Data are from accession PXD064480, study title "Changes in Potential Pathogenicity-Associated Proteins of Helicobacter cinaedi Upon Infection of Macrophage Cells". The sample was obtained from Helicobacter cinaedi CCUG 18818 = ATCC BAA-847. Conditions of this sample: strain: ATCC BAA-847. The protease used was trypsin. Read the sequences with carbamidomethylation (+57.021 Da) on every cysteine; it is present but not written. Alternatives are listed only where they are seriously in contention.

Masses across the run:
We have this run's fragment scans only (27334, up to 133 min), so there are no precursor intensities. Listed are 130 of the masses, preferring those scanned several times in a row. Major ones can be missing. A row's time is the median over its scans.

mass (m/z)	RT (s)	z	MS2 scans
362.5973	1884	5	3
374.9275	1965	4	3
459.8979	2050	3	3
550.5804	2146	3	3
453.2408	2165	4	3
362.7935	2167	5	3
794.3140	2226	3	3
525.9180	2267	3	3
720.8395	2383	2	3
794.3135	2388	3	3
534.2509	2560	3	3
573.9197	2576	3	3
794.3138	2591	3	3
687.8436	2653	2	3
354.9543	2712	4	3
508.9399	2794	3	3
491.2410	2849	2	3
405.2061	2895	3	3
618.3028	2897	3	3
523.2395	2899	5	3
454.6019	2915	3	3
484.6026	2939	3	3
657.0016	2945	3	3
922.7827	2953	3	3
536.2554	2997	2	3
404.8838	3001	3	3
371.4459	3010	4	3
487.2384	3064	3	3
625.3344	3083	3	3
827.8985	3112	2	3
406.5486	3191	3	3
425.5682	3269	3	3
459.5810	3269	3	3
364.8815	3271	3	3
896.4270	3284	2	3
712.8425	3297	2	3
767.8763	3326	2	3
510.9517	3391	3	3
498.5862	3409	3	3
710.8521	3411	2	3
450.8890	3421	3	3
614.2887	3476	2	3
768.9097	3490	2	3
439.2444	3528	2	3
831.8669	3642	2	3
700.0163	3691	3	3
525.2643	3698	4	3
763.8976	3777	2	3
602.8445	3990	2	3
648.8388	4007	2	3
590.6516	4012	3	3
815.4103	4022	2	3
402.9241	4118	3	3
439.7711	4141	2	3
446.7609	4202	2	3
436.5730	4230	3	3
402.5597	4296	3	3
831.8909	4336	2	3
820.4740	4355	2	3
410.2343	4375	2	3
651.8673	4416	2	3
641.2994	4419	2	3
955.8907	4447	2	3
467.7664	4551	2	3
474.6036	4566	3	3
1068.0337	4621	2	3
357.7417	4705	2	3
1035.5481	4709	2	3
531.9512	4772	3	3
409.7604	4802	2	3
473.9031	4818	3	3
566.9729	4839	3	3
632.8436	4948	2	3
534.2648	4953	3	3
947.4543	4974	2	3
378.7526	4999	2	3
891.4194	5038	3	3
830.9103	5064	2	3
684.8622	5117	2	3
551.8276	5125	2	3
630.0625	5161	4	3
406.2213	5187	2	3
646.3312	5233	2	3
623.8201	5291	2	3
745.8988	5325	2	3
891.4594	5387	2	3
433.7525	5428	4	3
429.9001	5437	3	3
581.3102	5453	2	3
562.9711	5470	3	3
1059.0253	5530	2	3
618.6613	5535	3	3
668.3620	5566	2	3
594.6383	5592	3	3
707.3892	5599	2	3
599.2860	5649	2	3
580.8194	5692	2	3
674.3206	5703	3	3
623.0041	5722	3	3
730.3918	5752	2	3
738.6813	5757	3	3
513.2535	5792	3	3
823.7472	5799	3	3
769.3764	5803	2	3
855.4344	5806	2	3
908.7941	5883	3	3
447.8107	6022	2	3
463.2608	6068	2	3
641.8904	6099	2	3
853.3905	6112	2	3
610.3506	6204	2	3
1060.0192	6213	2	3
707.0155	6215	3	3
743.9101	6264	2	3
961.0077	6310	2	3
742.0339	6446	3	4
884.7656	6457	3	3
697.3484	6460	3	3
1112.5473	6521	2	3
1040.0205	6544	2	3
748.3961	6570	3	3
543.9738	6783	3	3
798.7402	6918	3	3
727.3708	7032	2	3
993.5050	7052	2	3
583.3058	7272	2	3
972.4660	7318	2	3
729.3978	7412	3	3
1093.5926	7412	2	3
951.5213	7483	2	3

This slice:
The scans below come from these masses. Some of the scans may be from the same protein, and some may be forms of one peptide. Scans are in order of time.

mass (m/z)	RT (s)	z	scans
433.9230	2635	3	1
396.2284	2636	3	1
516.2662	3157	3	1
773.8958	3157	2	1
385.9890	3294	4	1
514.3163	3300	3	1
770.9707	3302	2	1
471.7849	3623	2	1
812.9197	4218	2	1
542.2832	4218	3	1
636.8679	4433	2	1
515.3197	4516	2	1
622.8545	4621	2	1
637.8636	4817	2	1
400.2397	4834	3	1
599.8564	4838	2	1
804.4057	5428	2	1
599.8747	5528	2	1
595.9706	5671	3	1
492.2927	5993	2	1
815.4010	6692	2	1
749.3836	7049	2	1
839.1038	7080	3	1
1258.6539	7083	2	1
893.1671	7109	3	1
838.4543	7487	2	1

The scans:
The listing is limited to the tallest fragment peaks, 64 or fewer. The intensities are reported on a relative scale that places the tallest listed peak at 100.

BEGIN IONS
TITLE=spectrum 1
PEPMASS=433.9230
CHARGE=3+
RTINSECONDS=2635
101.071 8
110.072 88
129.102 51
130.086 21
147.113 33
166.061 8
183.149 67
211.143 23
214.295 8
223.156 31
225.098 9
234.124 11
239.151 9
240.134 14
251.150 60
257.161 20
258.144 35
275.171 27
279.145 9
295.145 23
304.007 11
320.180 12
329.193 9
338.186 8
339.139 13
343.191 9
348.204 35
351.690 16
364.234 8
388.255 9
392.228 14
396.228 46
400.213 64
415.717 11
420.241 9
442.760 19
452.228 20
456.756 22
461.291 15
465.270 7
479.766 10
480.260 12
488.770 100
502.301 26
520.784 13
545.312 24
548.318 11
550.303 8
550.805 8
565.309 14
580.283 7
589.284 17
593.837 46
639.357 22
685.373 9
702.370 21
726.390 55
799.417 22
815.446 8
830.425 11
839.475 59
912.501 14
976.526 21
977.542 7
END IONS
Assignments: 101.071 [Imm-Q], 110.072 [Imm-H], 129.102 [y1-H2O], 130.086 [y1-NH3], 147.113 [y1], 183.149 [a2], 211.143 [b2], 223.156 [int. LH-CO], 225.098 [int. SH], 251.150 [int. LH], 257.161 [y2-H2O], 258.144 [y2-NH3], 275.171 [y2], 320.180 [y5^2+], 339.139 [int. SHN], 348.204 [int. PLH], 364.234 [int. LHL], 388.255 [y3], 396.228 [y10^3+], 420.241 [y7^2+], 452.228 [int. LSHN], 456.756 [b8^2+], 461.291 [b4], 479.766 [y8-H2O^2+], 480.260 [y8-NH3^2+], 488.770 [y8^2+], 502.301 [y4], 545.312 [y9^2+], 548.318 [int. PLHLS], 593.837 [y10^2+], 639.357 [y5], 685.373 [int. PLHLSH], 726.390 [y6], 839.475 [y7], 912.501 [b8], 976.526 [y8]
Top hit: IPLHLSHNIQK
Confidence: 99%

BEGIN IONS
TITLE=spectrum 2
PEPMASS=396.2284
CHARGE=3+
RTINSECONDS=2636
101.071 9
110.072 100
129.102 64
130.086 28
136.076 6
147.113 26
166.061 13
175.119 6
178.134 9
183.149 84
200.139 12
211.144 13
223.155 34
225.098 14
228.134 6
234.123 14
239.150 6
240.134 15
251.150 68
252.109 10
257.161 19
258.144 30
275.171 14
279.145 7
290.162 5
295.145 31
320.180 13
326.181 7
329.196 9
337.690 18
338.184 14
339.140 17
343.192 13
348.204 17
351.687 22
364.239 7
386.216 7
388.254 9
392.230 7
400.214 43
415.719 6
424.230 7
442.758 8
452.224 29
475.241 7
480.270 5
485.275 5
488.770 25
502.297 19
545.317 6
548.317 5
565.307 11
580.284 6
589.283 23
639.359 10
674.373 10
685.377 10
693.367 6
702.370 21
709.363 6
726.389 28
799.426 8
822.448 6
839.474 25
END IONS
Relative to scan 1, the neutral mass is about 113.08 Da lighter. The peaks in common include scan 1's y3, y4, y5, y5^2+, y6, y7, y8^2+ and y9^2+. Shifted by that mass, divided by the ion's charge: that scan's b4 to 348.204 (b3 here), b8 to 799.426 (b7 here), b8^2+ to 400.214 (b7^2+ here).
Assignments: 101.071 [Imm-Q], 110.072 [Imm-H], 129.102 [y1-H2O], 130.086 [y1-NH3], 147.113 [y1], 183.149 [a2], 200.139 [int. NI-CO], 211.144 [b2], 223.155 [int. LH-CO], 225.098 [int. SH], 228.134 [int. NI], 251.150 [int. LH], 252.109 [int. HN], 257.161 [y2-H2O], 258.144 [y2-NH3], 275.171 [y2], 320.180 [y5^2+], 326.181 [y8^3+], 338.184 [int. HLS], 339.140 [int. SHN], 343.192 [b6^2+], 348.204 [b3], 388.254 [y3], 400.214 [b7^2+], 452.224 [int. LSHN], 475.241 [int. HLSH], 485.275 [y4-NH3], 488.770 [y8^2+], 502.297 [y4], 545.317 [y9^2+], 548.317 [b5], 639.359 [y5], 685.377 [b6], 709.363 [y6-NH3], 726.389 [y6], 799.426 [b7], 822.448 [y7-NH3], 839.474 [y7]
Top hit: PLHLSHNIQK
Confidence: 99%

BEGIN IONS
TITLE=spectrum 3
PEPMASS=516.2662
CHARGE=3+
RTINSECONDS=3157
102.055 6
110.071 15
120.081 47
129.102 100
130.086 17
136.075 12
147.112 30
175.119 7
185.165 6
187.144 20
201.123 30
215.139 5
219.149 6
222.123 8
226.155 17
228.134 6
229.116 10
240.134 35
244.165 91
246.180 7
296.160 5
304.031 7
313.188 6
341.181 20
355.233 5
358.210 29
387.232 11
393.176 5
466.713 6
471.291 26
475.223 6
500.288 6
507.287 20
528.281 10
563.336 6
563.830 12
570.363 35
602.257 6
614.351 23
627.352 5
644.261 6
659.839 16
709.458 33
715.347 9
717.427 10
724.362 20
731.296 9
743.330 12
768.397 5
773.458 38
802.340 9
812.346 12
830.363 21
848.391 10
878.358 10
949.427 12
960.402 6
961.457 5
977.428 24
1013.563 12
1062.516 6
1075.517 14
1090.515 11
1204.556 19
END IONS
Assignments: 102.055 [Imm-E], 120.081 [Imm-F], 129.102 [y1-H2O], 130.086 [y1-NH3], 147.112 [y1], 201.123 [a2], 226.155 [y2-H2O], 228.134 [int. IN], 229.116 [b2], 244.165 [y2], 341.181 [y3-NH3], 358.210 [y3], 471.291 [y4], 570.363 [y5], 659.839 [y11^2+], 717.427 [y6], 724.362 [y12^2+], 743.330 [b6], 812.346 [b7-H2O], 830.363 [b7], 960.402 [b8-NH3], 977.428 [b8]
Top hit: VEERDNSFVINPK
Confidence: 99%

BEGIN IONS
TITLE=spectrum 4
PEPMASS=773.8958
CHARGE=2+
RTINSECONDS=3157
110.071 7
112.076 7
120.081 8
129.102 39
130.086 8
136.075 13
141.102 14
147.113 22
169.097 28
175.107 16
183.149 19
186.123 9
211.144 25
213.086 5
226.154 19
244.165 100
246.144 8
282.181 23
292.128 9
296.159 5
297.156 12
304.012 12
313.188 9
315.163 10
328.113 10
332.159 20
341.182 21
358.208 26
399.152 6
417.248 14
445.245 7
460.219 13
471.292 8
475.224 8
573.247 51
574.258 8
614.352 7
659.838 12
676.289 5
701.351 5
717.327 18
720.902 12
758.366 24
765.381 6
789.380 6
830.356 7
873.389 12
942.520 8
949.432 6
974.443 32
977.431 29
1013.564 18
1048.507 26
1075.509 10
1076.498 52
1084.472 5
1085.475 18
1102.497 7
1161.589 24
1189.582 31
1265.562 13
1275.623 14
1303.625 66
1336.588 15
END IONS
Same neutral mass as scan 3, at another charge and at about the same time. The peaks in common include scan 3's b7, b8, y1, y2, y3, y4 and y11^2+.
Assignments: 120.081 [Imm-F], 129.102 [y1-H2O], 130.086 [y1-NH3], 147.113 [y1], 226.154 [y2-H2O], 244.165 [y2], 341.182 [y3-NH3], 358.208 [y3], 471.292 [y4], 659.838 [y11^2+], 765.381 [p-NH3^2+], 830.356 [b7], 949.432 [a8], 977.431 [b8], 1048.507 [a9], 1076.498 [b9], 1161.589 [a10], 1189.582 [b10], 1275.623 [a11], 1303.625 [b11]
Top hit: VEERDNSFVINPK
Confidence: 99%

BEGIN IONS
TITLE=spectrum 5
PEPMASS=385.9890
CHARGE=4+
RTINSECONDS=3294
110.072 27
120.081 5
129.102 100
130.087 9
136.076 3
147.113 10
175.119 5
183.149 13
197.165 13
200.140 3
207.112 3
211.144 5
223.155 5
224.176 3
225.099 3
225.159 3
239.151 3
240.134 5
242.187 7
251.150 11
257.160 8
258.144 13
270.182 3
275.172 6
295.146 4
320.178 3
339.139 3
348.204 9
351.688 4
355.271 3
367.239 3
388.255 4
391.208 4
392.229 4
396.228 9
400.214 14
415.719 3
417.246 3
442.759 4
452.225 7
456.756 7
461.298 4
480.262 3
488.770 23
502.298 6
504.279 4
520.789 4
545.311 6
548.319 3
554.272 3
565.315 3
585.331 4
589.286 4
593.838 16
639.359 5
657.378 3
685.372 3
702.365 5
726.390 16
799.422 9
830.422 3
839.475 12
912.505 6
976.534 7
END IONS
Compared with scan 1, the neutral mass is about 241.18 Da heavier. Shared peaks include scan 1's y5, y6, y7, y8, y8^2+, y9^2+, y10^2+ and y10^3+.
Assignments: 110.072 [Imm-H], 129.102 [y1-H2O], 130.087 [y1-NH3], 147.113 [y1], 224.176 [b2-H2O], 225.159 [b2-NH3], 242.187 [b2], 257.160 [y2-H2O], 258.144 [y2-NH3], 275.172 [y2], 339.139 [int. SHN], 348.204 [int. PLH], 355.271 [b3], 388.255 [y3], 396.228 [y10^3+], 452.225 [int. LSHN], 488.770 [y8^2+], 502.298 [y4], 545.311 [y9^2+], 548.319 [int. PLHLS], 585.331 [y10-NH3^2+], 593.838 [y10^2+], 639.359 [y5], 726.390 [y6], 839.475 [y7], 976.534 [y8]
Top hit: IKIPLHLSHNIQK
Confidence: 99%

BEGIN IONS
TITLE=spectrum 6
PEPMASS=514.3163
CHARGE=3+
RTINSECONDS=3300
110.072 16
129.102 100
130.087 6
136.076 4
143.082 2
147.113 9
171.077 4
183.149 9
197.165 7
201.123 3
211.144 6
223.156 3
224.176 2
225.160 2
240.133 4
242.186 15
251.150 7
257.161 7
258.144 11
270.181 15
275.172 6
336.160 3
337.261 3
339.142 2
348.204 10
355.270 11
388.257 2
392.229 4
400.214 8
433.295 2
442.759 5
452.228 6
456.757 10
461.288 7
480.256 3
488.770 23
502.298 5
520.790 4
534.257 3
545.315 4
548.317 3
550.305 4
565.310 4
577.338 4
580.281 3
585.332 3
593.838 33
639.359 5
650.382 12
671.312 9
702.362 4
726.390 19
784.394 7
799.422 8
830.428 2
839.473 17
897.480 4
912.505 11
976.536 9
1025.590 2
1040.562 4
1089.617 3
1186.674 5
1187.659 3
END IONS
Same neutral mass as scan 5, in a different charge state and at about the same time. Recurring here: scan 5's y4, y5, y6, y7, y8, y8^2+, y9^2+ and y10^2+.
Assignments: 110.072 [Imm-H], 129.102 [y1-H2O], 130.087 [y1-NH3], 147.113 [y1], 183.149 [int. IP-CO], 201.123 [int. LS], 211.144 [int. IP], 223.156 [int. LH-CO], 224.176 [b2-H2O], 225.160 [b2-NH3], 242.186 [b2], 251.150 [int. LH], 257.161 [y2-H2O], 258.144 [y2-NH3], 275.172 [y2], 337.261 [b3-H2O], 339.142 [int. SHN], 348.204 [int. PLH], 355.270 [b3], 388.257 [y3], 452.228 [int. LSHN], 461.288 [int. IPLH], 480.256 [y8-NH3^2+], 488.770 [y8^2+], 502.298 [y4], 545.315 [y9^2+], 548.317 [int. PLHLS], 585.332 [y10-NH3^2+], 593.838 [y10^2+], 639.359 [y5], 650.382 [y11^2+], 726.390 [y6], 839.473 [y7], 976.536 [y8], 1089.617 [y9], 1186.674 [y10]
Top hit: IKIPLHLSHNIQK
Confidence: 99%

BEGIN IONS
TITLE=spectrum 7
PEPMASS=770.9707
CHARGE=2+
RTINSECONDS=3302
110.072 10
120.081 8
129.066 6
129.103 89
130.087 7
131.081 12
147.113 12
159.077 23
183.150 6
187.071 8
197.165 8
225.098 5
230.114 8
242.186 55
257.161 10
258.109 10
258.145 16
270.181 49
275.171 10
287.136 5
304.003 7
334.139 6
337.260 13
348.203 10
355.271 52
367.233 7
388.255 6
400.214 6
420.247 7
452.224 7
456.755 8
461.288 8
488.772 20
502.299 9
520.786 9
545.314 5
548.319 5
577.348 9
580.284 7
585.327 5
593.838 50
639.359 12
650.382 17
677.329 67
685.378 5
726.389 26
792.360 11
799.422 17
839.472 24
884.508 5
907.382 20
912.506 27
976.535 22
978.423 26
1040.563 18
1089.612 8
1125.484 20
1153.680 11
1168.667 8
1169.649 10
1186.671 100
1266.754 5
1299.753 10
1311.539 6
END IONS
The same neutral mass as scan 5, in a different charge state and at about the same time. Shared peaks include scan 5's y4, y5, y6, y7, y8, y8^2+, y9^2+ and y10^2+.
Assignments: 110.072 [Imm-H], 129.103 [y1-H2O], 130.087 [y1-NH3], 147.113 [y1], 225.098 [int. SH], 242.186 [b2], 257.161 [y2-H2O], 258.145 [y2-NH3], 275.171 [y2], 337.260 [b3-H2O], 348.203 [int. PLH], 355.271 [b3], 388.255 [y3], 452.224 [int. LSHN], 461.288 [int. IPLH], 488.772 [y8^2+], 502.299 [y4], 545.314 [y9^2+], 548.319 [int. PLHLS], 577.348 [b10^2+], 585.327 [y10-NH3^2+], 593.838 [y10^2+], 639.359 [y5], 650.382 [y11^2+], 685.378 [int. PLHLSH], 726.389 [y6], 839.472 [y7], 976.535 [y8], 1089.612 [y9], 1153.680 [b10], 1168.667 [y10-H2O], 1169.649 [y10-NH3], 1186.671 [y10], 1266.754 [b11], 1299.753 [y11]
Top hit: IKIPLHLSHNIQK
Confidence: 99%

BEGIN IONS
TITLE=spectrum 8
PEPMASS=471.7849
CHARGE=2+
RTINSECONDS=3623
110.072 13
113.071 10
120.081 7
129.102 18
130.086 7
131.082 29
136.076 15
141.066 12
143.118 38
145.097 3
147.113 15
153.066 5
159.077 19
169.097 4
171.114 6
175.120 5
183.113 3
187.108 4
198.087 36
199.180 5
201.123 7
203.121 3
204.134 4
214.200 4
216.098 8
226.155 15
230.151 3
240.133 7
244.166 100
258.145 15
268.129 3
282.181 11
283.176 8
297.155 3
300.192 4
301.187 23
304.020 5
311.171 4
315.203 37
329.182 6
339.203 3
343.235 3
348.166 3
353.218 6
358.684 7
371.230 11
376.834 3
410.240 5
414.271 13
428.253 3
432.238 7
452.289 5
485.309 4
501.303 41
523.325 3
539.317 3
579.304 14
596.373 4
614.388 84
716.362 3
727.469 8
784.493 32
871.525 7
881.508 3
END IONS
Assignments: 129.102 [y1-H2O], 130.086 [y1-NH3], 131.082 [a2], 141.066 [b2-H2O], 143.118 [int. GI-CO], 147.113 [y1], 159.077 [b2], 169.097 [int. AP], 171.114 [int. GI], 183.113 [int. LS-H2O], 187.108 [int. SV], 198.087 [b3-H2O], 201.123 [int. LS], 216.098 [b3], 226.155 [y2-H2O], 240.133 [int. SGI-H2O], 244.166 [y2], 258.145 [int. SGI], 282.181 [int. LSV-H2O], 300.192 [int. LSV], 301.187 [a4], 311.171 [b4-H2O], 315.203 [y3], 329.182 [b4], 371.230 [int. SGIL], 414.271 [y4], 501.303 [y5], 596.373 [y6-H2O], 614.388 [y6], 727.469 [y7], 784.493 [y8], 871.525 [y9]
Top hit: ASGILSVAPK
Confidence: 99%

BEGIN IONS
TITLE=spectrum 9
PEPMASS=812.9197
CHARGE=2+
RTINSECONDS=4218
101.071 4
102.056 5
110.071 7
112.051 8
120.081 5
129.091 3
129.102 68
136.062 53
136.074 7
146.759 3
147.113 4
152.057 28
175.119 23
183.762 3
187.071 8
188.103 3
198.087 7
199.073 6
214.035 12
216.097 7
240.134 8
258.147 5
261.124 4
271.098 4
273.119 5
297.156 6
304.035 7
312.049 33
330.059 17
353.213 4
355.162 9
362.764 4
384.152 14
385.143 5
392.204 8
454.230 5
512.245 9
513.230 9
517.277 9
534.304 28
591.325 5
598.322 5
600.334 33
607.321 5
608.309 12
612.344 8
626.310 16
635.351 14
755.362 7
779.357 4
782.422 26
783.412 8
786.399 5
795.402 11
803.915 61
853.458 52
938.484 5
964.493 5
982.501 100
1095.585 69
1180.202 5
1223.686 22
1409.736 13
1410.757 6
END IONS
Assignments: 101.071 [a1], 102.056 [Imm-E], 120.081 [Imm-F], 136.074 [Imm-Y], 175.119 [y1], 187.071 [int. GE], 188.103 [a2], 198.087 [b2-H2O], 199.073 [b2-NH3], 216.097 [b2], 240.134 [int. EK-H2O], 258.147 [int. EK], 261.124 [int. PY], 273.119 [b3], 384.152 [b4-H2O], 512.245 [b5-H2O], 513.230 [b5-NH3], 517.277 [y4-NH3], 534.304 [y4], 612.344 [y10^2+], 626.310 [b6-NH3], 635.351 [y5], 755.362 [b7-NH3], 782.422 [y6], 803.915 [p-H2O^2+], 853.458 [y7], 964.493 [y8-H2O], 982.501 [y8], 1095.585 [y9], 1223.686 [y10], 1409.736 [y12]
Top hit: QSGEKIEAFTPYVR
Confidence: 99%

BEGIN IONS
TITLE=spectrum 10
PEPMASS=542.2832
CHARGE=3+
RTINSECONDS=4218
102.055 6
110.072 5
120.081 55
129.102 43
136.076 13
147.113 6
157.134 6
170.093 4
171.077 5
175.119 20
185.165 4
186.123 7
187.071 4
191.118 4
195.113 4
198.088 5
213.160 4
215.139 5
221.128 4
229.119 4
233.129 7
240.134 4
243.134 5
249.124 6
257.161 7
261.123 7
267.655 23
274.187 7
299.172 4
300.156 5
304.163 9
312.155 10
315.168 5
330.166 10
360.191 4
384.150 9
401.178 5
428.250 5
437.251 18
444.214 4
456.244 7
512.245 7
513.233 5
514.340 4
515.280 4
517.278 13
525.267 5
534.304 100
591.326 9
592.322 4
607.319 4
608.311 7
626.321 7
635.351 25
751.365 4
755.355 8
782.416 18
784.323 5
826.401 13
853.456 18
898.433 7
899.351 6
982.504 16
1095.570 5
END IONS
The same neutral mass as scan 9, at another charge and at about the same time. Recurring here: scan 9's y1, y4, y5, y6, y7, y8 and y9.
Assignments: 102.055 [Imm-E], 120.081 [Imm-F], 136.076 [Imm-Y], 175.119 [y1], 187.071 [int. GE], 198.088 [b2-H2O], 215.139 [int. IE-CO], 221.128 [int. FT-CO], 233.129 [int. PY-CO], 243.134 [int. IE], 249.124 [int. FT], 257.161 [y2-NH3], 261.123 [int. PY], 267.655 [y4^2+], 274.187 [y2], 315.168 [int. GEK], 360.191 [int. PYV], 384.150 [b4-H2O], 428.250 [int. GEKI], 437.251 [y3], 512.245 [b5-H2O], 513.233 [b5-NH3], 517.278 [y4-NH3], 534.304 [y4], 626.321 [b6-NH3], 635.351 [y5], 755.355 [b7-NH3], 782.416 [y6], 826.401 [b8-NH3], 853.456 [y7], 982.504 [y8], 1095.570 [y9]
Top hit: QSGEKIEAFTPYVR
Confidence: 99%

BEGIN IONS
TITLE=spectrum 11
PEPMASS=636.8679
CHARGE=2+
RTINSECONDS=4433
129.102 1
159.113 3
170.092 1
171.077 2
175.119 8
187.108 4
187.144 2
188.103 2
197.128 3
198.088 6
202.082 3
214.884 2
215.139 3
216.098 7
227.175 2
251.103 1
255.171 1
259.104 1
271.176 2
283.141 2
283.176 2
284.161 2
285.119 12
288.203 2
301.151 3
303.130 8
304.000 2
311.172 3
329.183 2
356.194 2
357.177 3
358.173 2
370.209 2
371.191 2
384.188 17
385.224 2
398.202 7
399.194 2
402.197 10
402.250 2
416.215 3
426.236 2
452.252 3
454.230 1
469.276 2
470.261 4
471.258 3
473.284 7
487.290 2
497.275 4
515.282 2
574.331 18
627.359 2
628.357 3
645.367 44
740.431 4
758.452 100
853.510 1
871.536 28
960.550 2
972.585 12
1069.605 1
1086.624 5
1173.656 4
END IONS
Assignments: 159.113 [a2], 175.119 [y1], 187.108 [b2], 187.144 [int. TI-CO], 188.103 [int. NT-CO], 197.128 [int. TI-H2O], 198.088 [int. NT-H2O], 202.082 [int. SN], 215.139 [int. TI], 216.098 [int. NT], 227.175 [int. IL], 271.176 [y2-NH3], 283.141 [b3-H2O], 285.119 [int. SNT-H2O], 288.203 [y2], 301.151 [b3], 303.130 [int. SNT], 311.172 [int. NTI-H2O], 329.183 [int. NTI], 358.173 [int. ATAN], 384.188 [b4-H2O], 385.224 [y3-NH3], 402.197 [b4], 402.250 [y3], 416.215 [int. SNTI], 473.284 [y4], 487.290 [a5], 497.275 [b5-H2O], 515.282 [b5], 574.331 [y5], 627.359 [y6-H2O], 645.367 [y6], 758.452 [y7], 871.536 [y8], 972.585 [y9], 1069.605 [y10-NH3], 1086.624 [y10], 1173.656 [y11]
Top hit: VSNTILATANIR
Confidence: 99%

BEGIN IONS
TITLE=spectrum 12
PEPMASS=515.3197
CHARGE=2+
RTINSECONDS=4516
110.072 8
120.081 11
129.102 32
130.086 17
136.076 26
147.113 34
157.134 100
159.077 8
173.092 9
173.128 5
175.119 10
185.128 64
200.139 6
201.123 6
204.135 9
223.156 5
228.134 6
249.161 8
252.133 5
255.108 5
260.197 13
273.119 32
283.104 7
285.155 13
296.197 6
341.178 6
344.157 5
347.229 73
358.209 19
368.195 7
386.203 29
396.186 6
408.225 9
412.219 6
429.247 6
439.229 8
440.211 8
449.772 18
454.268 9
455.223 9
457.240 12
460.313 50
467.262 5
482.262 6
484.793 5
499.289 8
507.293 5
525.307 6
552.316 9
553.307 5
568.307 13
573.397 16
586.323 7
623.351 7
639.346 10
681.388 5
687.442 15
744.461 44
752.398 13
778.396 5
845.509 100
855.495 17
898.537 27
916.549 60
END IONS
Assignments: 129.102 [y1-H2O], 130.086 [y1-NH3], 147.113 [y1], 157.134 [a2], 159.077 [int. TG], 173.092 [int. AT], 173.128 [int. IS-CO], 185.128 [b2], 200.139 [int. NI-CO], 201.123 [int. IS], 228.134 [int. NI], 255.108 [int. TGN-H2O], 260.197 [y2], 273.119 [int. TGN], 285.155 [int. GNI], 344.157 [int. ATGN], 347.229 [y3], 386.203 [int. TGNI], 429.247 [a5], 439.229 [b5-H2O], 440.211 [b5-NH3], 449.772 [y9-H2O^2+], 457.240 [b5], 460.313 [y4], 552.316 [b6-H2O], 573.397 [y5], 687.442 [y6], 744.461 [y7], 845.509 [y8], 898.537 [y9-H2O], 916.549 [y9]
Top hit: IATGNIISLK
Confidence: 99%

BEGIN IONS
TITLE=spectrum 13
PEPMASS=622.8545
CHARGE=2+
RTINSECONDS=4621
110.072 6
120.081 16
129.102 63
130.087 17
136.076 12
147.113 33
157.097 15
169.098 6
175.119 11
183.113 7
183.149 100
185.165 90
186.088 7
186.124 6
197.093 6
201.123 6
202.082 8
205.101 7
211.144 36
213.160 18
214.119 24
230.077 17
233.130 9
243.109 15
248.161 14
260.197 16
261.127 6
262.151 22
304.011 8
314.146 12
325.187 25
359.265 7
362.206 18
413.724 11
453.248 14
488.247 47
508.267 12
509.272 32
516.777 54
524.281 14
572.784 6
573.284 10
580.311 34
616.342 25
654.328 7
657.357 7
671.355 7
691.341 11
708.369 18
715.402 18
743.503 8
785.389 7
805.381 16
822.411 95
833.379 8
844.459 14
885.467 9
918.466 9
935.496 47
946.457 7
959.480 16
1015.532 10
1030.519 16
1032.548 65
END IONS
Assignments: 120.081 [Imm-F], 129.102 [y1-H2O], 130.087 [y1-NH3], 147.113 [y1], 183.149 [int. IP-CO], 185.165 [a2], 211.144 [int. IP], 213.160 [b2], 243.109 [int. NQ], 248.161 [y2], 314.146 [int. NQA], 325.187 [int. PLN], 362.206 [y3], 453.248 [int. PLNQ], 508.267 [y9-NH3^2+], 509.272 [y4], 516.777 [y9^2+], 524.281 [int. PLNQA], 580.311 [y5], 671.355 [int. PLNQAF], 691.341 [y6-NH3], 708.369 [y6], 805.381 [y7-NH3], 822.411 [y7], 918.466 [y8-NH3], 935.496 [y8], 1032.548 [y9]
Top hit: VIPLNQAFNTK
Confidence: 99%

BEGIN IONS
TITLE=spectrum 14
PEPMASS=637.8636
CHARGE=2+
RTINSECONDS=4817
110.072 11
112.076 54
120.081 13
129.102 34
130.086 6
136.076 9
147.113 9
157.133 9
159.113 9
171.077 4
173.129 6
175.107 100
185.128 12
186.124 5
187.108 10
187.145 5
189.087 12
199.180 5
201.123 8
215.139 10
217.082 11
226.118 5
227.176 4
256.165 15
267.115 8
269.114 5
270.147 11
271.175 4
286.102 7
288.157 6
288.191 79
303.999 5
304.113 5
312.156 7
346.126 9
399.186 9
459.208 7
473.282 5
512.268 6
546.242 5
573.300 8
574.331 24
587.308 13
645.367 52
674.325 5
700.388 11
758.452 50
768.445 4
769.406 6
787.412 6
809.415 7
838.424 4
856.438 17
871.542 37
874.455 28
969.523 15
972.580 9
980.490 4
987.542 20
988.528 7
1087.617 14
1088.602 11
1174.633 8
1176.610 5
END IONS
Assignments: 159.113 [a2], 187.108 [b2], 271.175 [y2-NH3], 286.102 [int. SN[Deamidated]T-H2O], 304.113 [int. SN[Deamidated]T], 473.282 [y4], 574.331 [y5], 645.367 [y6], 700.388 [b7], 758.452 [y7], 871.542 [y8], 972.580 [y9], 1087.617 [y10], 1174.633 [y11]
Top hit: VSN[Deamidated]TILATANIR via the M+1 peak
Confidence: 90%

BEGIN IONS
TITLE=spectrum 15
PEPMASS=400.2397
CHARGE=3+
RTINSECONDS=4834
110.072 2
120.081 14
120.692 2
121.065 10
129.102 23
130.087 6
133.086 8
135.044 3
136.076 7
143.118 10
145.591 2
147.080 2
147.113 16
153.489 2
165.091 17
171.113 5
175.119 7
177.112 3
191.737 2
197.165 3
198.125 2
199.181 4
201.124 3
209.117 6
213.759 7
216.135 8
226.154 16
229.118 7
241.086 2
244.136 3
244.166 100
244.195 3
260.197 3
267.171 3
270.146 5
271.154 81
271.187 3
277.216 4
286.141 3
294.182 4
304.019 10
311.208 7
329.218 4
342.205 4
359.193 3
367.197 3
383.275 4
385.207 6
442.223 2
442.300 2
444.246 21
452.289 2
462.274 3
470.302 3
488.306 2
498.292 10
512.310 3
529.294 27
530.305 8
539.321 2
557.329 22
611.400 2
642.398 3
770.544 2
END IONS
Assignments: 129.102 [y1-H2O], 130.087 [y1-NH3], 147.113 [y1], 198.125 [b2-H2O], 216.135 [b2], 226.154 [y2-H2O], 244.166 [y2], 286.141 [int. GID], 311.208 [b3-H2O], 329.218 [b3], 342.205 [int. LDL], 359.193 [y3], 444.246 [b4], 529.294 [y5], 539.321 [b5-H2O], 557.329 [b5]
Top hit: SKLDLLGIDPK
Confidence: 99%

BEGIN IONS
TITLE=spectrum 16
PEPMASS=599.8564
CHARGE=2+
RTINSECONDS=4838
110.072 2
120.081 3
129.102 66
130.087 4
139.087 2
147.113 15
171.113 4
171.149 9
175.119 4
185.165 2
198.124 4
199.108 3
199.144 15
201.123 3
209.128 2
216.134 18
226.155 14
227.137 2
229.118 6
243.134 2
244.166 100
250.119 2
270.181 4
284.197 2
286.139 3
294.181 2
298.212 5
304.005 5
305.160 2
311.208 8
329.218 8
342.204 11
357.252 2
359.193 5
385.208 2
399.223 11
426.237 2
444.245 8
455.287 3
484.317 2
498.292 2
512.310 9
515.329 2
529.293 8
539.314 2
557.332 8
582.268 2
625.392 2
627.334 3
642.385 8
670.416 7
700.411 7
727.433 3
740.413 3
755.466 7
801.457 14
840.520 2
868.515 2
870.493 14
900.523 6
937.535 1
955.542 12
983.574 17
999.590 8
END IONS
Same neutral mass as scan 15, in a different charge state and at about the same time. Recurring here: scan 15's b2, b3, b4, b5, y1, y2, y3 and y5.
Assignments: 129.102 [y1-H2O], 130.087 [y1-NH3], 147.113 [y1], 171.113 [int. LG], 198.124 [b2-H2O], 199.108 [b2-NH3], 201.123 [int. LD-CO], 216.134 [b2], 226.155 [y2-H2O], 227.137 [y2-NH3], 229.118 [int. LD], 244.166 [y2], 284.197 [int. LLG], 286.139 [int. GID], 311.208 [b3-H2O], 329.218 [b3], 342.204 [int. LDL], 359.193 [y3], 399.223 [int. DLLG], 426.237 [b4-H2O], 444.245 [b4], 455.287 [int. LDLL], 529.293 [y5], 539.314 [b5-H2O], 557.332 [b5], 642.385 [y6], 670.416 [b6], 727.433 [b7], 755.466 [y7], 840.520 [b8], 870.493 [y8], 937.535 [b9-H2O], 955.542 [b9], 983.574 [y9]
Top hit: SKLDLLGIDPK
Confidence: 99%
Another precursor seems to contribute: VVVVTGGAGLIGR, charge 2, m/z 599.37; its peaks: 175.119 [y1], 199.144 [b2], 298.212 [b3], 515.329 [y5], 700.411 [y8], 801.457 [y9], 900.523 [y10], 999.590 [y11]

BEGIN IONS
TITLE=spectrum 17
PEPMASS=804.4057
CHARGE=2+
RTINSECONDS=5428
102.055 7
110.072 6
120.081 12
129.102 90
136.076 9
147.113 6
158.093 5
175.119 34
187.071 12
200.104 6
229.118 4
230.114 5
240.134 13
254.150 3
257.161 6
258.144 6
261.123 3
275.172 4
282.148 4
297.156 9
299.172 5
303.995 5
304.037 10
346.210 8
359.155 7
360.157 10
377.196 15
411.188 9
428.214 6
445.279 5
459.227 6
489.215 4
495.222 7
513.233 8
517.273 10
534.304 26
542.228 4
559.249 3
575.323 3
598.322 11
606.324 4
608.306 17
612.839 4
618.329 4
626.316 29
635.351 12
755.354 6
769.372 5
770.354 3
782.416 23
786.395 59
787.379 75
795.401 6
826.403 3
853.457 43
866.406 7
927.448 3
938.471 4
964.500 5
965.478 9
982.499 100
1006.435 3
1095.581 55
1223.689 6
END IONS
Against scan 9, this peptide measures about 17.03 Da lighter. Recurring here: scan 9's y1, y4, y5, y6, y7, y8, y9 and y10.
Assignments: 102.055 [Imm-E], 120.081 [Imm-F], 136.076 [Imm-Y], 158.093 [y1-NH3], 175.119 [y1], 187.071 [int. GE], 240.134 [int. EK-H2O], 257.161 [y2-NH3], 258.144 [int. EK], 261.123 [int. PY], 495.222 [b5-H2O], 513.233 [b5], 517.273 [y4-NH3], 534.304 [y4], 598.322 [a6], 608.306 [b6-H2O], 618.329 [y5-NH3], 626.316 [b6], 635.351 [y5], 755.354 [b7], 782.416 [y6], 795.401 [p-H2O^2+], 826.403 [b8], 853.457 [y7], 964.500 [y8-H2O], 965.478 [y8-NH3], 982.499 [y8], 1095.581 [y9], 1223.689 [y10]
Top hit: [Gln->pyro-Glu]-QSGEKIEAFTPYVR
Confidence: 99%

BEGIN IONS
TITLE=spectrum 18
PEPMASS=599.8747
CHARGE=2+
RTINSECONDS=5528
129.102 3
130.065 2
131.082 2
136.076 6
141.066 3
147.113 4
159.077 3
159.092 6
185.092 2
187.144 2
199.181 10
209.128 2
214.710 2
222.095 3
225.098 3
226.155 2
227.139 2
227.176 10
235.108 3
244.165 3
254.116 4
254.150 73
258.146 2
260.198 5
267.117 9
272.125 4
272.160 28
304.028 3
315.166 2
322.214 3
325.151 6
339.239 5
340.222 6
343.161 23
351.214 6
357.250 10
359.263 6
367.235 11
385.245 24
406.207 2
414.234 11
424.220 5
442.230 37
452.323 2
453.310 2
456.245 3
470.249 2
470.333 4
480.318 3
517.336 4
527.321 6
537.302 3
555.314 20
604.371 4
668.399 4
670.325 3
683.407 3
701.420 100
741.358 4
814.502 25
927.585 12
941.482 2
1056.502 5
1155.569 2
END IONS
Assignments: 129.102 [y1-H2O], 131.082 [a2], 141.066 [b2-H2O], 147.113 [y1], 159.077 [b2], 185.092 [int. PS], 199.181 [int. IL-CO], 227.176 [int. IL], 244.165 [a3], 254.150 [b3-H2O], 258.146 [int. SAV], 260.198 [y2], 272.125 [int. PSS], 272.160 [b3], 343.161 [int. PSSA], 351.214 [y7^2+], 357.250 [a4], 359.263 [y3], 367.235 [b4-H2O], 385.245 [b4], 442.230 [int. PSSAV], 480.318 [b5-H2O], 517.336 [y5], 555.314 [int. PSSAVI], 604.371 [y6], 683.407 [y7-H2O], 701.420 [y7], 814.502 [y8], 927.585 [y9]
Top hit: GTILIPSSAVIK
Confidence: 99%

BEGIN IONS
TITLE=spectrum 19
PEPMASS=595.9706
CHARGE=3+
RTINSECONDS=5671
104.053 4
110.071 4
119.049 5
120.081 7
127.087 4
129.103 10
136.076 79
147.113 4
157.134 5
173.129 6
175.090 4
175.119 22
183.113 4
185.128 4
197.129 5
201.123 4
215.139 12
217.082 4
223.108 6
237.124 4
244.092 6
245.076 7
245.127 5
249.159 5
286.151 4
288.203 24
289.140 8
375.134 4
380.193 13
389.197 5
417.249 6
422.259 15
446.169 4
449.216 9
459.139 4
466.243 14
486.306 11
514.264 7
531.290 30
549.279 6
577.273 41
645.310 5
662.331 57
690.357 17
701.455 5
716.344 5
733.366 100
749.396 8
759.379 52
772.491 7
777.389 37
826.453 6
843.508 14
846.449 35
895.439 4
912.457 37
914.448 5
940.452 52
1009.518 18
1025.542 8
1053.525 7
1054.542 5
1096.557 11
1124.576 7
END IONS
Assignments: 104.053 [Imm-M], 136.076 [Imm-Y], 157.134 [int. LA-CO], 173.129 [int. LS-CO], 175.119 [y1], 183.113 [int. LS-H2O], 185.128 [int. LA], 201.123 [int. LS], 244.092 [int. NE], 286.151 [b2], 288.203 [y2], 289.140 [b4^2+], 375.134 [int. MNE], 380.193 [b6-H2O^2+], 389.197 [b6^2+], 417.249 [y3], 446.169 [int. AMNE], 449.216 [b3], 514.264 [y4-NH3], 531.290 [y4], 549.279 [a4], 577.273 [b4], 645.310 [y5-NH3], 662.331 [y5], 690.357 [b5], 716.344 [y6-NH3], 733.366 [y6], 749.396 [a6], 759.379 [b6-H2O], 777.389 [b6], 846.449 [y7], 912.457 [a7], 940.452 [b7], 1009.518 [y8], 1025.542 [a8], 1053.525 [b8], 1096.557 [y9], 1124.576 [b9]
Top hit: REYQLSYLAMNELR
Confidence: 99%

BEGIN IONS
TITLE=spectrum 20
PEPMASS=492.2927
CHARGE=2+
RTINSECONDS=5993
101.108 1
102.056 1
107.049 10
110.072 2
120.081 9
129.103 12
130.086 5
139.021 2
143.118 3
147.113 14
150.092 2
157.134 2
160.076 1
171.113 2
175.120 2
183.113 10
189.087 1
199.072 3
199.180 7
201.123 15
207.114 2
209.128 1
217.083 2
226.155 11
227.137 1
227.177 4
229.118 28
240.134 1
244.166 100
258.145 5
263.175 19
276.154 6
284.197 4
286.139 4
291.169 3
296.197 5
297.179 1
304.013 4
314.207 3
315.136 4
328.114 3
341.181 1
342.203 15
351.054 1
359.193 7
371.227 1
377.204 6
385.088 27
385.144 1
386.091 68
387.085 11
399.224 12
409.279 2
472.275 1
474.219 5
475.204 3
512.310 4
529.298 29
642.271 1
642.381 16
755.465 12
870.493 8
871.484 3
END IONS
Compared with scan 15, this peptide measures about 215.13 Da lighter. Recurring here: that scan's y1, y2, y3 and y5. Shifted by that mass: scan 15's b4 to 229.118 (b2 here), b5 to 342.203 (b3 here).
Assignments: 101.108 [Imm-K], 129.103 [y1-H2O], 130.086 [y1-NH3], 143.118 [int. LG-CO], 147.113 [y1], 171.113 [int. LG], 199.180 [int. LL-CO], 201.123 [a2], 226.155 [y2-H2O], 227.137 [y2-NH3], 227.177 [int. LL], 229.118 [b2], 244.166 [y2], 284.197 [int. LLG], 286.139 [int. GID], 314.207 [a3], 341.181 [y3-H2O], 342.203 [b3], 359.193 [y3], 399.224 [int. DLLG], 472.275 [y4], 512.310 [b5], 529.298 [y5], 642.381 [y6], 755.465 [y7], 870.493 [y8]
Top hit: LDLLGIDPK
Confidence: 99%

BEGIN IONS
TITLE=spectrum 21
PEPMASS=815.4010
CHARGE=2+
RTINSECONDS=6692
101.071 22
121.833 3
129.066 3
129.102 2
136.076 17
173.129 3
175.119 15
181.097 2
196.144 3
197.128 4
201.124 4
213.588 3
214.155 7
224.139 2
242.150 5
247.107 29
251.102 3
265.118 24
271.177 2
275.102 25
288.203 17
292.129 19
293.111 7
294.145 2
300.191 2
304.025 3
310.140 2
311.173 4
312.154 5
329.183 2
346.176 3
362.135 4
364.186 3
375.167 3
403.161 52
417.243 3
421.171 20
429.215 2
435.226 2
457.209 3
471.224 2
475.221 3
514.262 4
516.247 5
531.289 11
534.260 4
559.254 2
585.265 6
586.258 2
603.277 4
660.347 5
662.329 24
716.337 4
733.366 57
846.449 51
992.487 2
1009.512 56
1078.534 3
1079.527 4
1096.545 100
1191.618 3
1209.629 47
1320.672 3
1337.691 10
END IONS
Against scan 19, the neutral mass is about 156.10 Da lighter. Shared peaks include scan 19's y2, y3, y4, y5, y6, y7, y8 and y9. Moved by the same mass: that scan's b3 to 293.111 (b2 here), b4 to 421.171 (b3 here), b5 to 534.260 (b4 here).
Assignments: 101.071 [Imm-Q], 136.076 [Imm-Y], 173.129 [int. LS-CO], 175.119 [y1], 201.124 [int. LS], 214.155 [int. QL-CO], 242.150 [int. QL], 251.102 [int. SY], 265.118 [a2], 271.177 [y2-NH3], 275.102 [b2-H2O], 288.203 [y2], 292.129 [int. YQ], 293.111 [b2], 311.173 [int. QLS-H2O], 329.183 [int. QLS], 346.176 [int. LSY-H2O], 364.186 [int. LSY], 403.161 [b3-H2O], 417.243 [y3], 421.171 [b3], 435.226 [int. SYLA], 514.262 [y4-NH3], 516.247 [b4-H2O], 531.289 [y4], 534.260 [b4], 603.277 [b5-H2O], 660.347 [y11-H2O^2+], 662.329 [y5], 716.337 [y6-NH3], 733.366 [y6], 846.449 [y7], 992.487 [y8-NH3], 1009.512 [y8], 1078.534 [y9-H2O], 1079.527 [y9-NH3], 1096.545 [y9], 1191.618 [y10-H2O], 1209.629 [y10], 1320.672 [y11-NH3], 1337.691 [y11]
Top hit: EYQLSYLAMNELR
Confidence: 99%

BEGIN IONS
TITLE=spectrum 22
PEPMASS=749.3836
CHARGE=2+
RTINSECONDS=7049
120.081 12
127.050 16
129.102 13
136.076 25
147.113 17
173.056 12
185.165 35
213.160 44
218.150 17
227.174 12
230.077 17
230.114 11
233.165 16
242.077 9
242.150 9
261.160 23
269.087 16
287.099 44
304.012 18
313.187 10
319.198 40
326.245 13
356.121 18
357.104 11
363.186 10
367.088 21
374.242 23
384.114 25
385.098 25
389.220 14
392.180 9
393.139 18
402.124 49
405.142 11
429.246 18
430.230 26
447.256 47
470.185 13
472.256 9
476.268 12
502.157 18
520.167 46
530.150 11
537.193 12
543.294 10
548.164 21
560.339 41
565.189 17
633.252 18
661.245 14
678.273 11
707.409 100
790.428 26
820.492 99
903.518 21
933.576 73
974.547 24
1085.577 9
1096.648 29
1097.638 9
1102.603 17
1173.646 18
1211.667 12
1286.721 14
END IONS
Assignments: 120.081 [Imm-F], 129.102 [y1-H2O], 136.076 [Imm-Y], 147.113 [y1], 173.056 [b2], 218.150 [y2], 227.174 [int. LI], 230.077 [int. ND], 230.114 [int. QT], 233.165 [int. IF-CO], 242.150 [int. IQ], 261.160 [int. IF], 269.087 [b3-H2O], 287.099 [b3], 319.198 [y3], 374.242 [int. LIF], 384.114 [b4-H2O], 385.098 [b4-NH3], 389.220 [int. FIQ], 392.180 [int. DYL], 393.139 [int. NDY], 402.124 [b4], 429.246 [y4-H2O], 430.230 [y4-NH3], 447.256 [y4], 537.193 [a5], 548.164 [b5-NH3], 560.339 [y5], 565.189 [b5], 661.245 [b6-NH3], 678.273 [b6], 707.409 [y6], 820.492 [y7], 933.576 [y8], 1096.648 [y9], 1211.667 [y10]
Top hit: N[Deamidated]GNDYLIFIQTAK
Confidence: 95%

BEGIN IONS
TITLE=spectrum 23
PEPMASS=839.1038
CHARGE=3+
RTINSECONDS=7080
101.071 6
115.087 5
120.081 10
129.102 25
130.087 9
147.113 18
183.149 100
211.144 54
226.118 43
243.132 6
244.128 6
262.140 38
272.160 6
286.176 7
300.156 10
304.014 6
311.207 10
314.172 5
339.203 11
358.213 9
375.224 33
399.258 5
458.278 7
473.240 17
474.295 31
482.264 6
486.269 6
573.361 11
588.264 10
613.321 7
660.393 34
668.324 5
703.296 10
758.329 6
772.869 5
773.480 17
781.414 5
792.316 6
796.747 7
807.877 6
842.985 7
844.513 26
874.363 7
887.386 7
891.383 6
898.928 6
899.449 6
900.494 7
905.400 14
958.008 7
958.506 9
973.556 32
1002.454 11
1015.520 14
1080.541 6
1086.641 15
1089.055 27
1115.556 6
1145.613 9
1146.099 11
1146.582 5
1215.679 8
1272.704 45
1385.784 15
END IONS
Assignments: 101.071 [a2], 120.081 [Imm-F], 129.102 [y1-H2O], 130.087 [y1-NH3], 147.113 [y1], 183.149 [int. PL-CO], 211.144 [int. PL], 226.118 [b3], 243.132 [int. EI], 244.128 [y2-H2O], 262.140 [y2], 272.160 [int. ALS], 286.176 [int. SVV], 300.156 [int. IGE], 311.207 [a4], 314.172 [int. IEA], 339.203 [b4], 358.213 [int. PLF], 375.224 [y3], 399.258 [int. LSVV], 458.278 [a5], 473.240 [int. PLFD], 474.295 [y4], 486.269 [b5], 573.361 [y5], 588.264 [int. PLFDD], 660.393 [y6], 703.296 [int. PLFDDD], 773.480 [y7], 842.985 [y16^2+], 844.513 [y8], 900.494 [y17^2+], 958.008 [y18^2+], 958.506 [y18^2+ M+1], 973.556 [y9], 1015.520 [y19^2+], 1080.541 [y20-NH3^2+], 1086.641 [y10], 1089.055 [y20^2+], 1215.679 [y11], 1272.704 [y12], 1385.784 [y13]
Top hit: GAPLFDDDGNKIGEIEALSVVIDK
Confidence: 99%

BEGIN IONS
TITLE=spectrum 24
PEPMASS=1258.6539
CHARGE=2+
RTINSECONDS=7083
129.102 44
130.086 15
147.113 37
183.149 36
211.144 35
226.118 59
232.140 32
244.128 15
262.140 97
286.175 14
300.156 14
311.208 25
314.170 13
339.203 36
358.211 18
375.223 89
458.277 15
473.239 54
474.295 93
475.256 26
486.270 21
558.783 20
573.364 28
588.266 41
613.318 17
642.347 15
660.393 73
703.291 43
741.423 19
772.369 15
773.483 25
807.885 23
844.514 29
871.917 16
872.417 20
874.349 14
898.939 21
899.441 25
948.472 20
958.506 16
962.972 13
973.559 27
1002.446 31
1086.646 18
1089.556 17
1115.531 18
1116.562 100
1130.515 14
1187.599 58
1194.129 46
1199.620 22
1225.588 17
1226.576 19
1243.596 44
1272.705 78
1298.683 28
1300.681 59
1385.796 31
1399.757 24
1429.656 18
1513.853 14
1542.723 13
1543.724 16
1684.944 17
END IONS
Assignments: 129.102 [y1-H2O], 130.086 [y1-NH3], 147.113 [y1], 183.149 [int. PL-CO], 211.144 [int. PL], 226.118 [b3], 244.128 [y2-H2O], 262.140 [y2], 286.175 [int. SVV], 300.156 [int. IGE], 311.208 [a4], 314.170 [int. IEA], 339.203 [b4], 358.211 [int. PLF], 375.223 [y3], 458.277 [a5], 473.239 [int. PLFD], 474.295 [y4], 486.270 [b5], 573.364 [y5], 588.266 [int. PLFDD], 660.393 [y6], 703.291 [int. PLFDDD], 773.483 [y7], 844.514 [y8], 871.917 [b17^2+], 872.417 [b17^2+ M+1], 962.972 [b19-H2O^2+], 973.559 [y9], 1086.646 [y10], 1130.515 [b11], 1194.129 [y22^2+], 1225.588 [b12-H2O], 1226.576 [b12-NH3], 1243.596 [b12], 1272.705 [y12], 1385.796 [y13], 1429.656 [b14], 1542.723 [b15], 1543.724 [b15 M+1], 1684.944 [y16]
Top hit: GAPLFDDDGNKIGEIEALSVVIDK via the M+1 peak
Confidence: 99%

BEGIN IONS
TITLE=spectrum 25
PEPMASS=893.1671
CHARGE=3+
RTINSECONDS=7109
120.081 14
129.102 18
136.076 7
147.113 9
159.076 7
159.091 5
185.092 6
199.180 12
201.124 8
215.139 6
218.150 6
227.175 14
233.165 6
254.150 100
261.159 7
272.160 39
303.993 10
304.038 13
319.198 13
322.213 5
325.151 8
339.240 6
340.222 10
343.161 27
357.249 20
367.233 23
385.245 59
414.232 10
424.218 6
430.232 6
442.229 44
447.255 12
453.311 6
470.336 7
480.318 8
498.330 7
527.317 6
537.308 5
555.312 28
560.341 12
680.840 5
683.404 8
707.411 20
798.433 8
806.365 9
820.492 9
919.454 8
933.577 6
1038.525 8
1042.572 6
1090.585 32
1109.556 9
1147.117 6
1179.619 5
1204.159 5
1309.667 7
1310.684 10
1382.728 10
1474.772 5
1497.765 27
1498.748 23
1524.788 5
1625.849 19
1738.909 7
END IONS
Relative to scan 22, this peptide measures about 1179.73 Da heavier. Shared peaks include scan 22's y1, y2, y3, y4, y5, y6, y7 and y8.
Assignments: 120.081 [Imm-F], 129.102 [y1-H2O], 136.076 [Imm-Y], 147.113 [y1], 159.076 [b2], 185.092 [int. PS], 199.180 [int. IL-CO], 201.124 [y2-NH3], 215.139 [int. TI], 218.150 [y2], 227.175 [int. IL], 233.165 [int. IF-CO], 254.150 [b3-H2O], 261.159 [int. IF], 272.160 [b3], 319.198 [y3], 343.161 [int. PSSA], 357.249 [a4], 367.233 [b4-H2O], 385.245 [b4], 414.232 [int. IKN[Deamidated]G], 430.232 [y4-NH3], 442.229 [int. PSSAV], 447.255 [y4], 470.336 [a5], 480.318 [b5-H2O], 498.330 [b5], 537.308 [int. YLIF], 555.312 [int. PSSAVI], 560.341 [y5], 707.411 [y6], 820.492 [y7], 933.577 [y8], 1090.585 [y20^2+], 1147.117 [y21^2+], 1382.728 [y12], 1497.765 [y13], 1625.849 [y14]
Top hit: GTILIPSSAVIKN[Deamidated]GNDYLIFIQTAK
Confidence: 95%

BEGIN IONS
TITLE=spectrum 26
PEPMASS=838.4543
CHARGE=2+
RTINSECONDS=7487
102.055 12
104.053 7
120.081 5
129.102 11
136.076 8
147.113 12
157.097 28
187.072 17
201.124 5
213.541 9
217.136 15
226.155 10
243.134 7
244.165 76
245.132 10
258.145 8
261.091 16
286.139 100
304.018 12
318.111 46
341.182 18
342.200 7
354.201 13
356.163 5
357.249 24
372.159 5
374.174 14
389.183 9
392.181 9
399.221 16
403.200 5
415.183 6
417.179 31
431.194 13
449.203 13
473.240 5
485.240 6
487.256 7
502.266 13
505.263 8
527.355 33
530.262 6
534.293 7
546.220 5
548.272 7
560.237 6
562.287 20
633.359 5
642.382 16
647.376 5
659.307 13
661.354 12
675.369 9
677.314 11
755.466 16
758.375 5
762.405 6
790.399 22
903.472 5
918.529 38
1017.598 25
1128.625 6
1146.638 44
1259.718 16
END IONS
Assignments: 102.055 [Imm-E], 104.053 [Imm-M], 129.102 [a2], 136.076 [Imm-Y], 147.113 [y1], 157.097 [b2], 187.072 [int. GE], 217.136 [int. MI-CO], 226.155 [y2-H2O], 243.134 [int. IE], 244.165 [y2], 245.132 [int. MI], 258.145 [a3], 261.091 [int. EM], 286.139 [b3], 318.111 [int. GEM], 342.200 [int. IEV], 356.163 [int. EMI-H2O], 357.249 [y3], 374.174 [int. EMI], 389.183 [a4], 392.181 [int. EVY], 399.221 [int. IDGL], 417.179 [b4], 431.194 [int. GEMI], 449.203 [int. YIDG], 473.240 [int. MIEV], 502.266 [a5], 505.263 [int. IEVY], 527.355 [y5], 530.262 [b5], 642.382 [y6], 659.307 [b6], 755.466 [y7], 758.375 [b7], 918.529 [y8], 1017.598 [y9], 1128.625 [y10-H2O], 1146.638 [y10], 1259.718 [y11]
Top hit: VGEMIEVYIDGLLPK
Confidence: 99%

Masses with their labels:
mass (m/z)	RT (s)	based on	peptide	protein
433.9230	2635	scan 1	IPLHLSHNIQK	czcB
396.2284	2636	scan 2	PLHLSHNIQK	czcB
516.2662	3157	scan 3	VEERDNSFVINPK	czcB
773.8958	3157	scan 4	VEERDNSFVINPK	czcB
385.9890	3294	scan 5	IKIPLHLSHNIQK	czcB
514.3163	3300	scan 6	IKIPLHLSHNIQK	czcB
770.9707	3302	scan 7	IKIPLHLSHNIQK	czcB
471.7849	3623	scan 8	ASGILSVAPK	czcB
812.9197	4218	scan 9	QSGEKIEAFTPYVR	czcB
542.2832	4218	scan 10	QSGEKIEAFTPYVR	czcB
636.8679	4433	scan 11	VSNTILATANIR	czcB
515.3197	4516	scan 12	IATGNIISLK	czcB
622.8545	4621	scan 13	VIPLNQAFNTK	czcB
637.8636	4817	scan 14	VSN[Deamidated]TILATANIR via the M+1 peak	czcB
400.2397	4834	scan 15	SKLDLLGIDPK	czcB
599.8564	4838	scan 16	SKLDLLGIDPK	czcB
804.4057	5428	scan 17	[Gln->pyro-Glu]-QSGEKIEAFTPYVR	czcB
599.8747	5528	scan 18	GTILIPSSAVIK	czcB
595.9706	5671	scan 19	REYQLSYLAMNELR	czcB
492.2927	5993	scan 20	LDLLGIDPK	czcB
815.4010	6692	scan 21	EYQLSYLAMNELR	czcB
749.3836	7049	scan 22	N[Deamidated]GNDYLIFIQTAK	czcB
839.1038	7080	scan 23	GAPLFDDDGNKIGEIEALSVVIDK	czcB
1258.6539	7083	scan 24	GAPLFDDDGNKIGEIEALSVVIDK via the M+1 peak	czcB
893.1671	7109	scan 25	GTILIPSSAVIKN[Deamidated]GNDYLIFIQTAK	czcB
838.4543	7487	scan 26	VGEMIEVYIDGLLPK	czcB

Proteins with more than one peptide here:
- Scans 1, 2, 3, 4, 5, 6, 7, 8, 9, 10, 11, 12, 13, 14, 15, 16, 17, 18, 19, 20, 21, 22, 23, 24, 25 and 26: 18 peptides of Cobalt-zinc-cadmium resistance protein (czcB, A0AAI8QG27). These scans cover residues 38-48, 135-148, 156-166, 184-207, 223-271, 277-316, 326-338 and 346-355 of its 364 residues.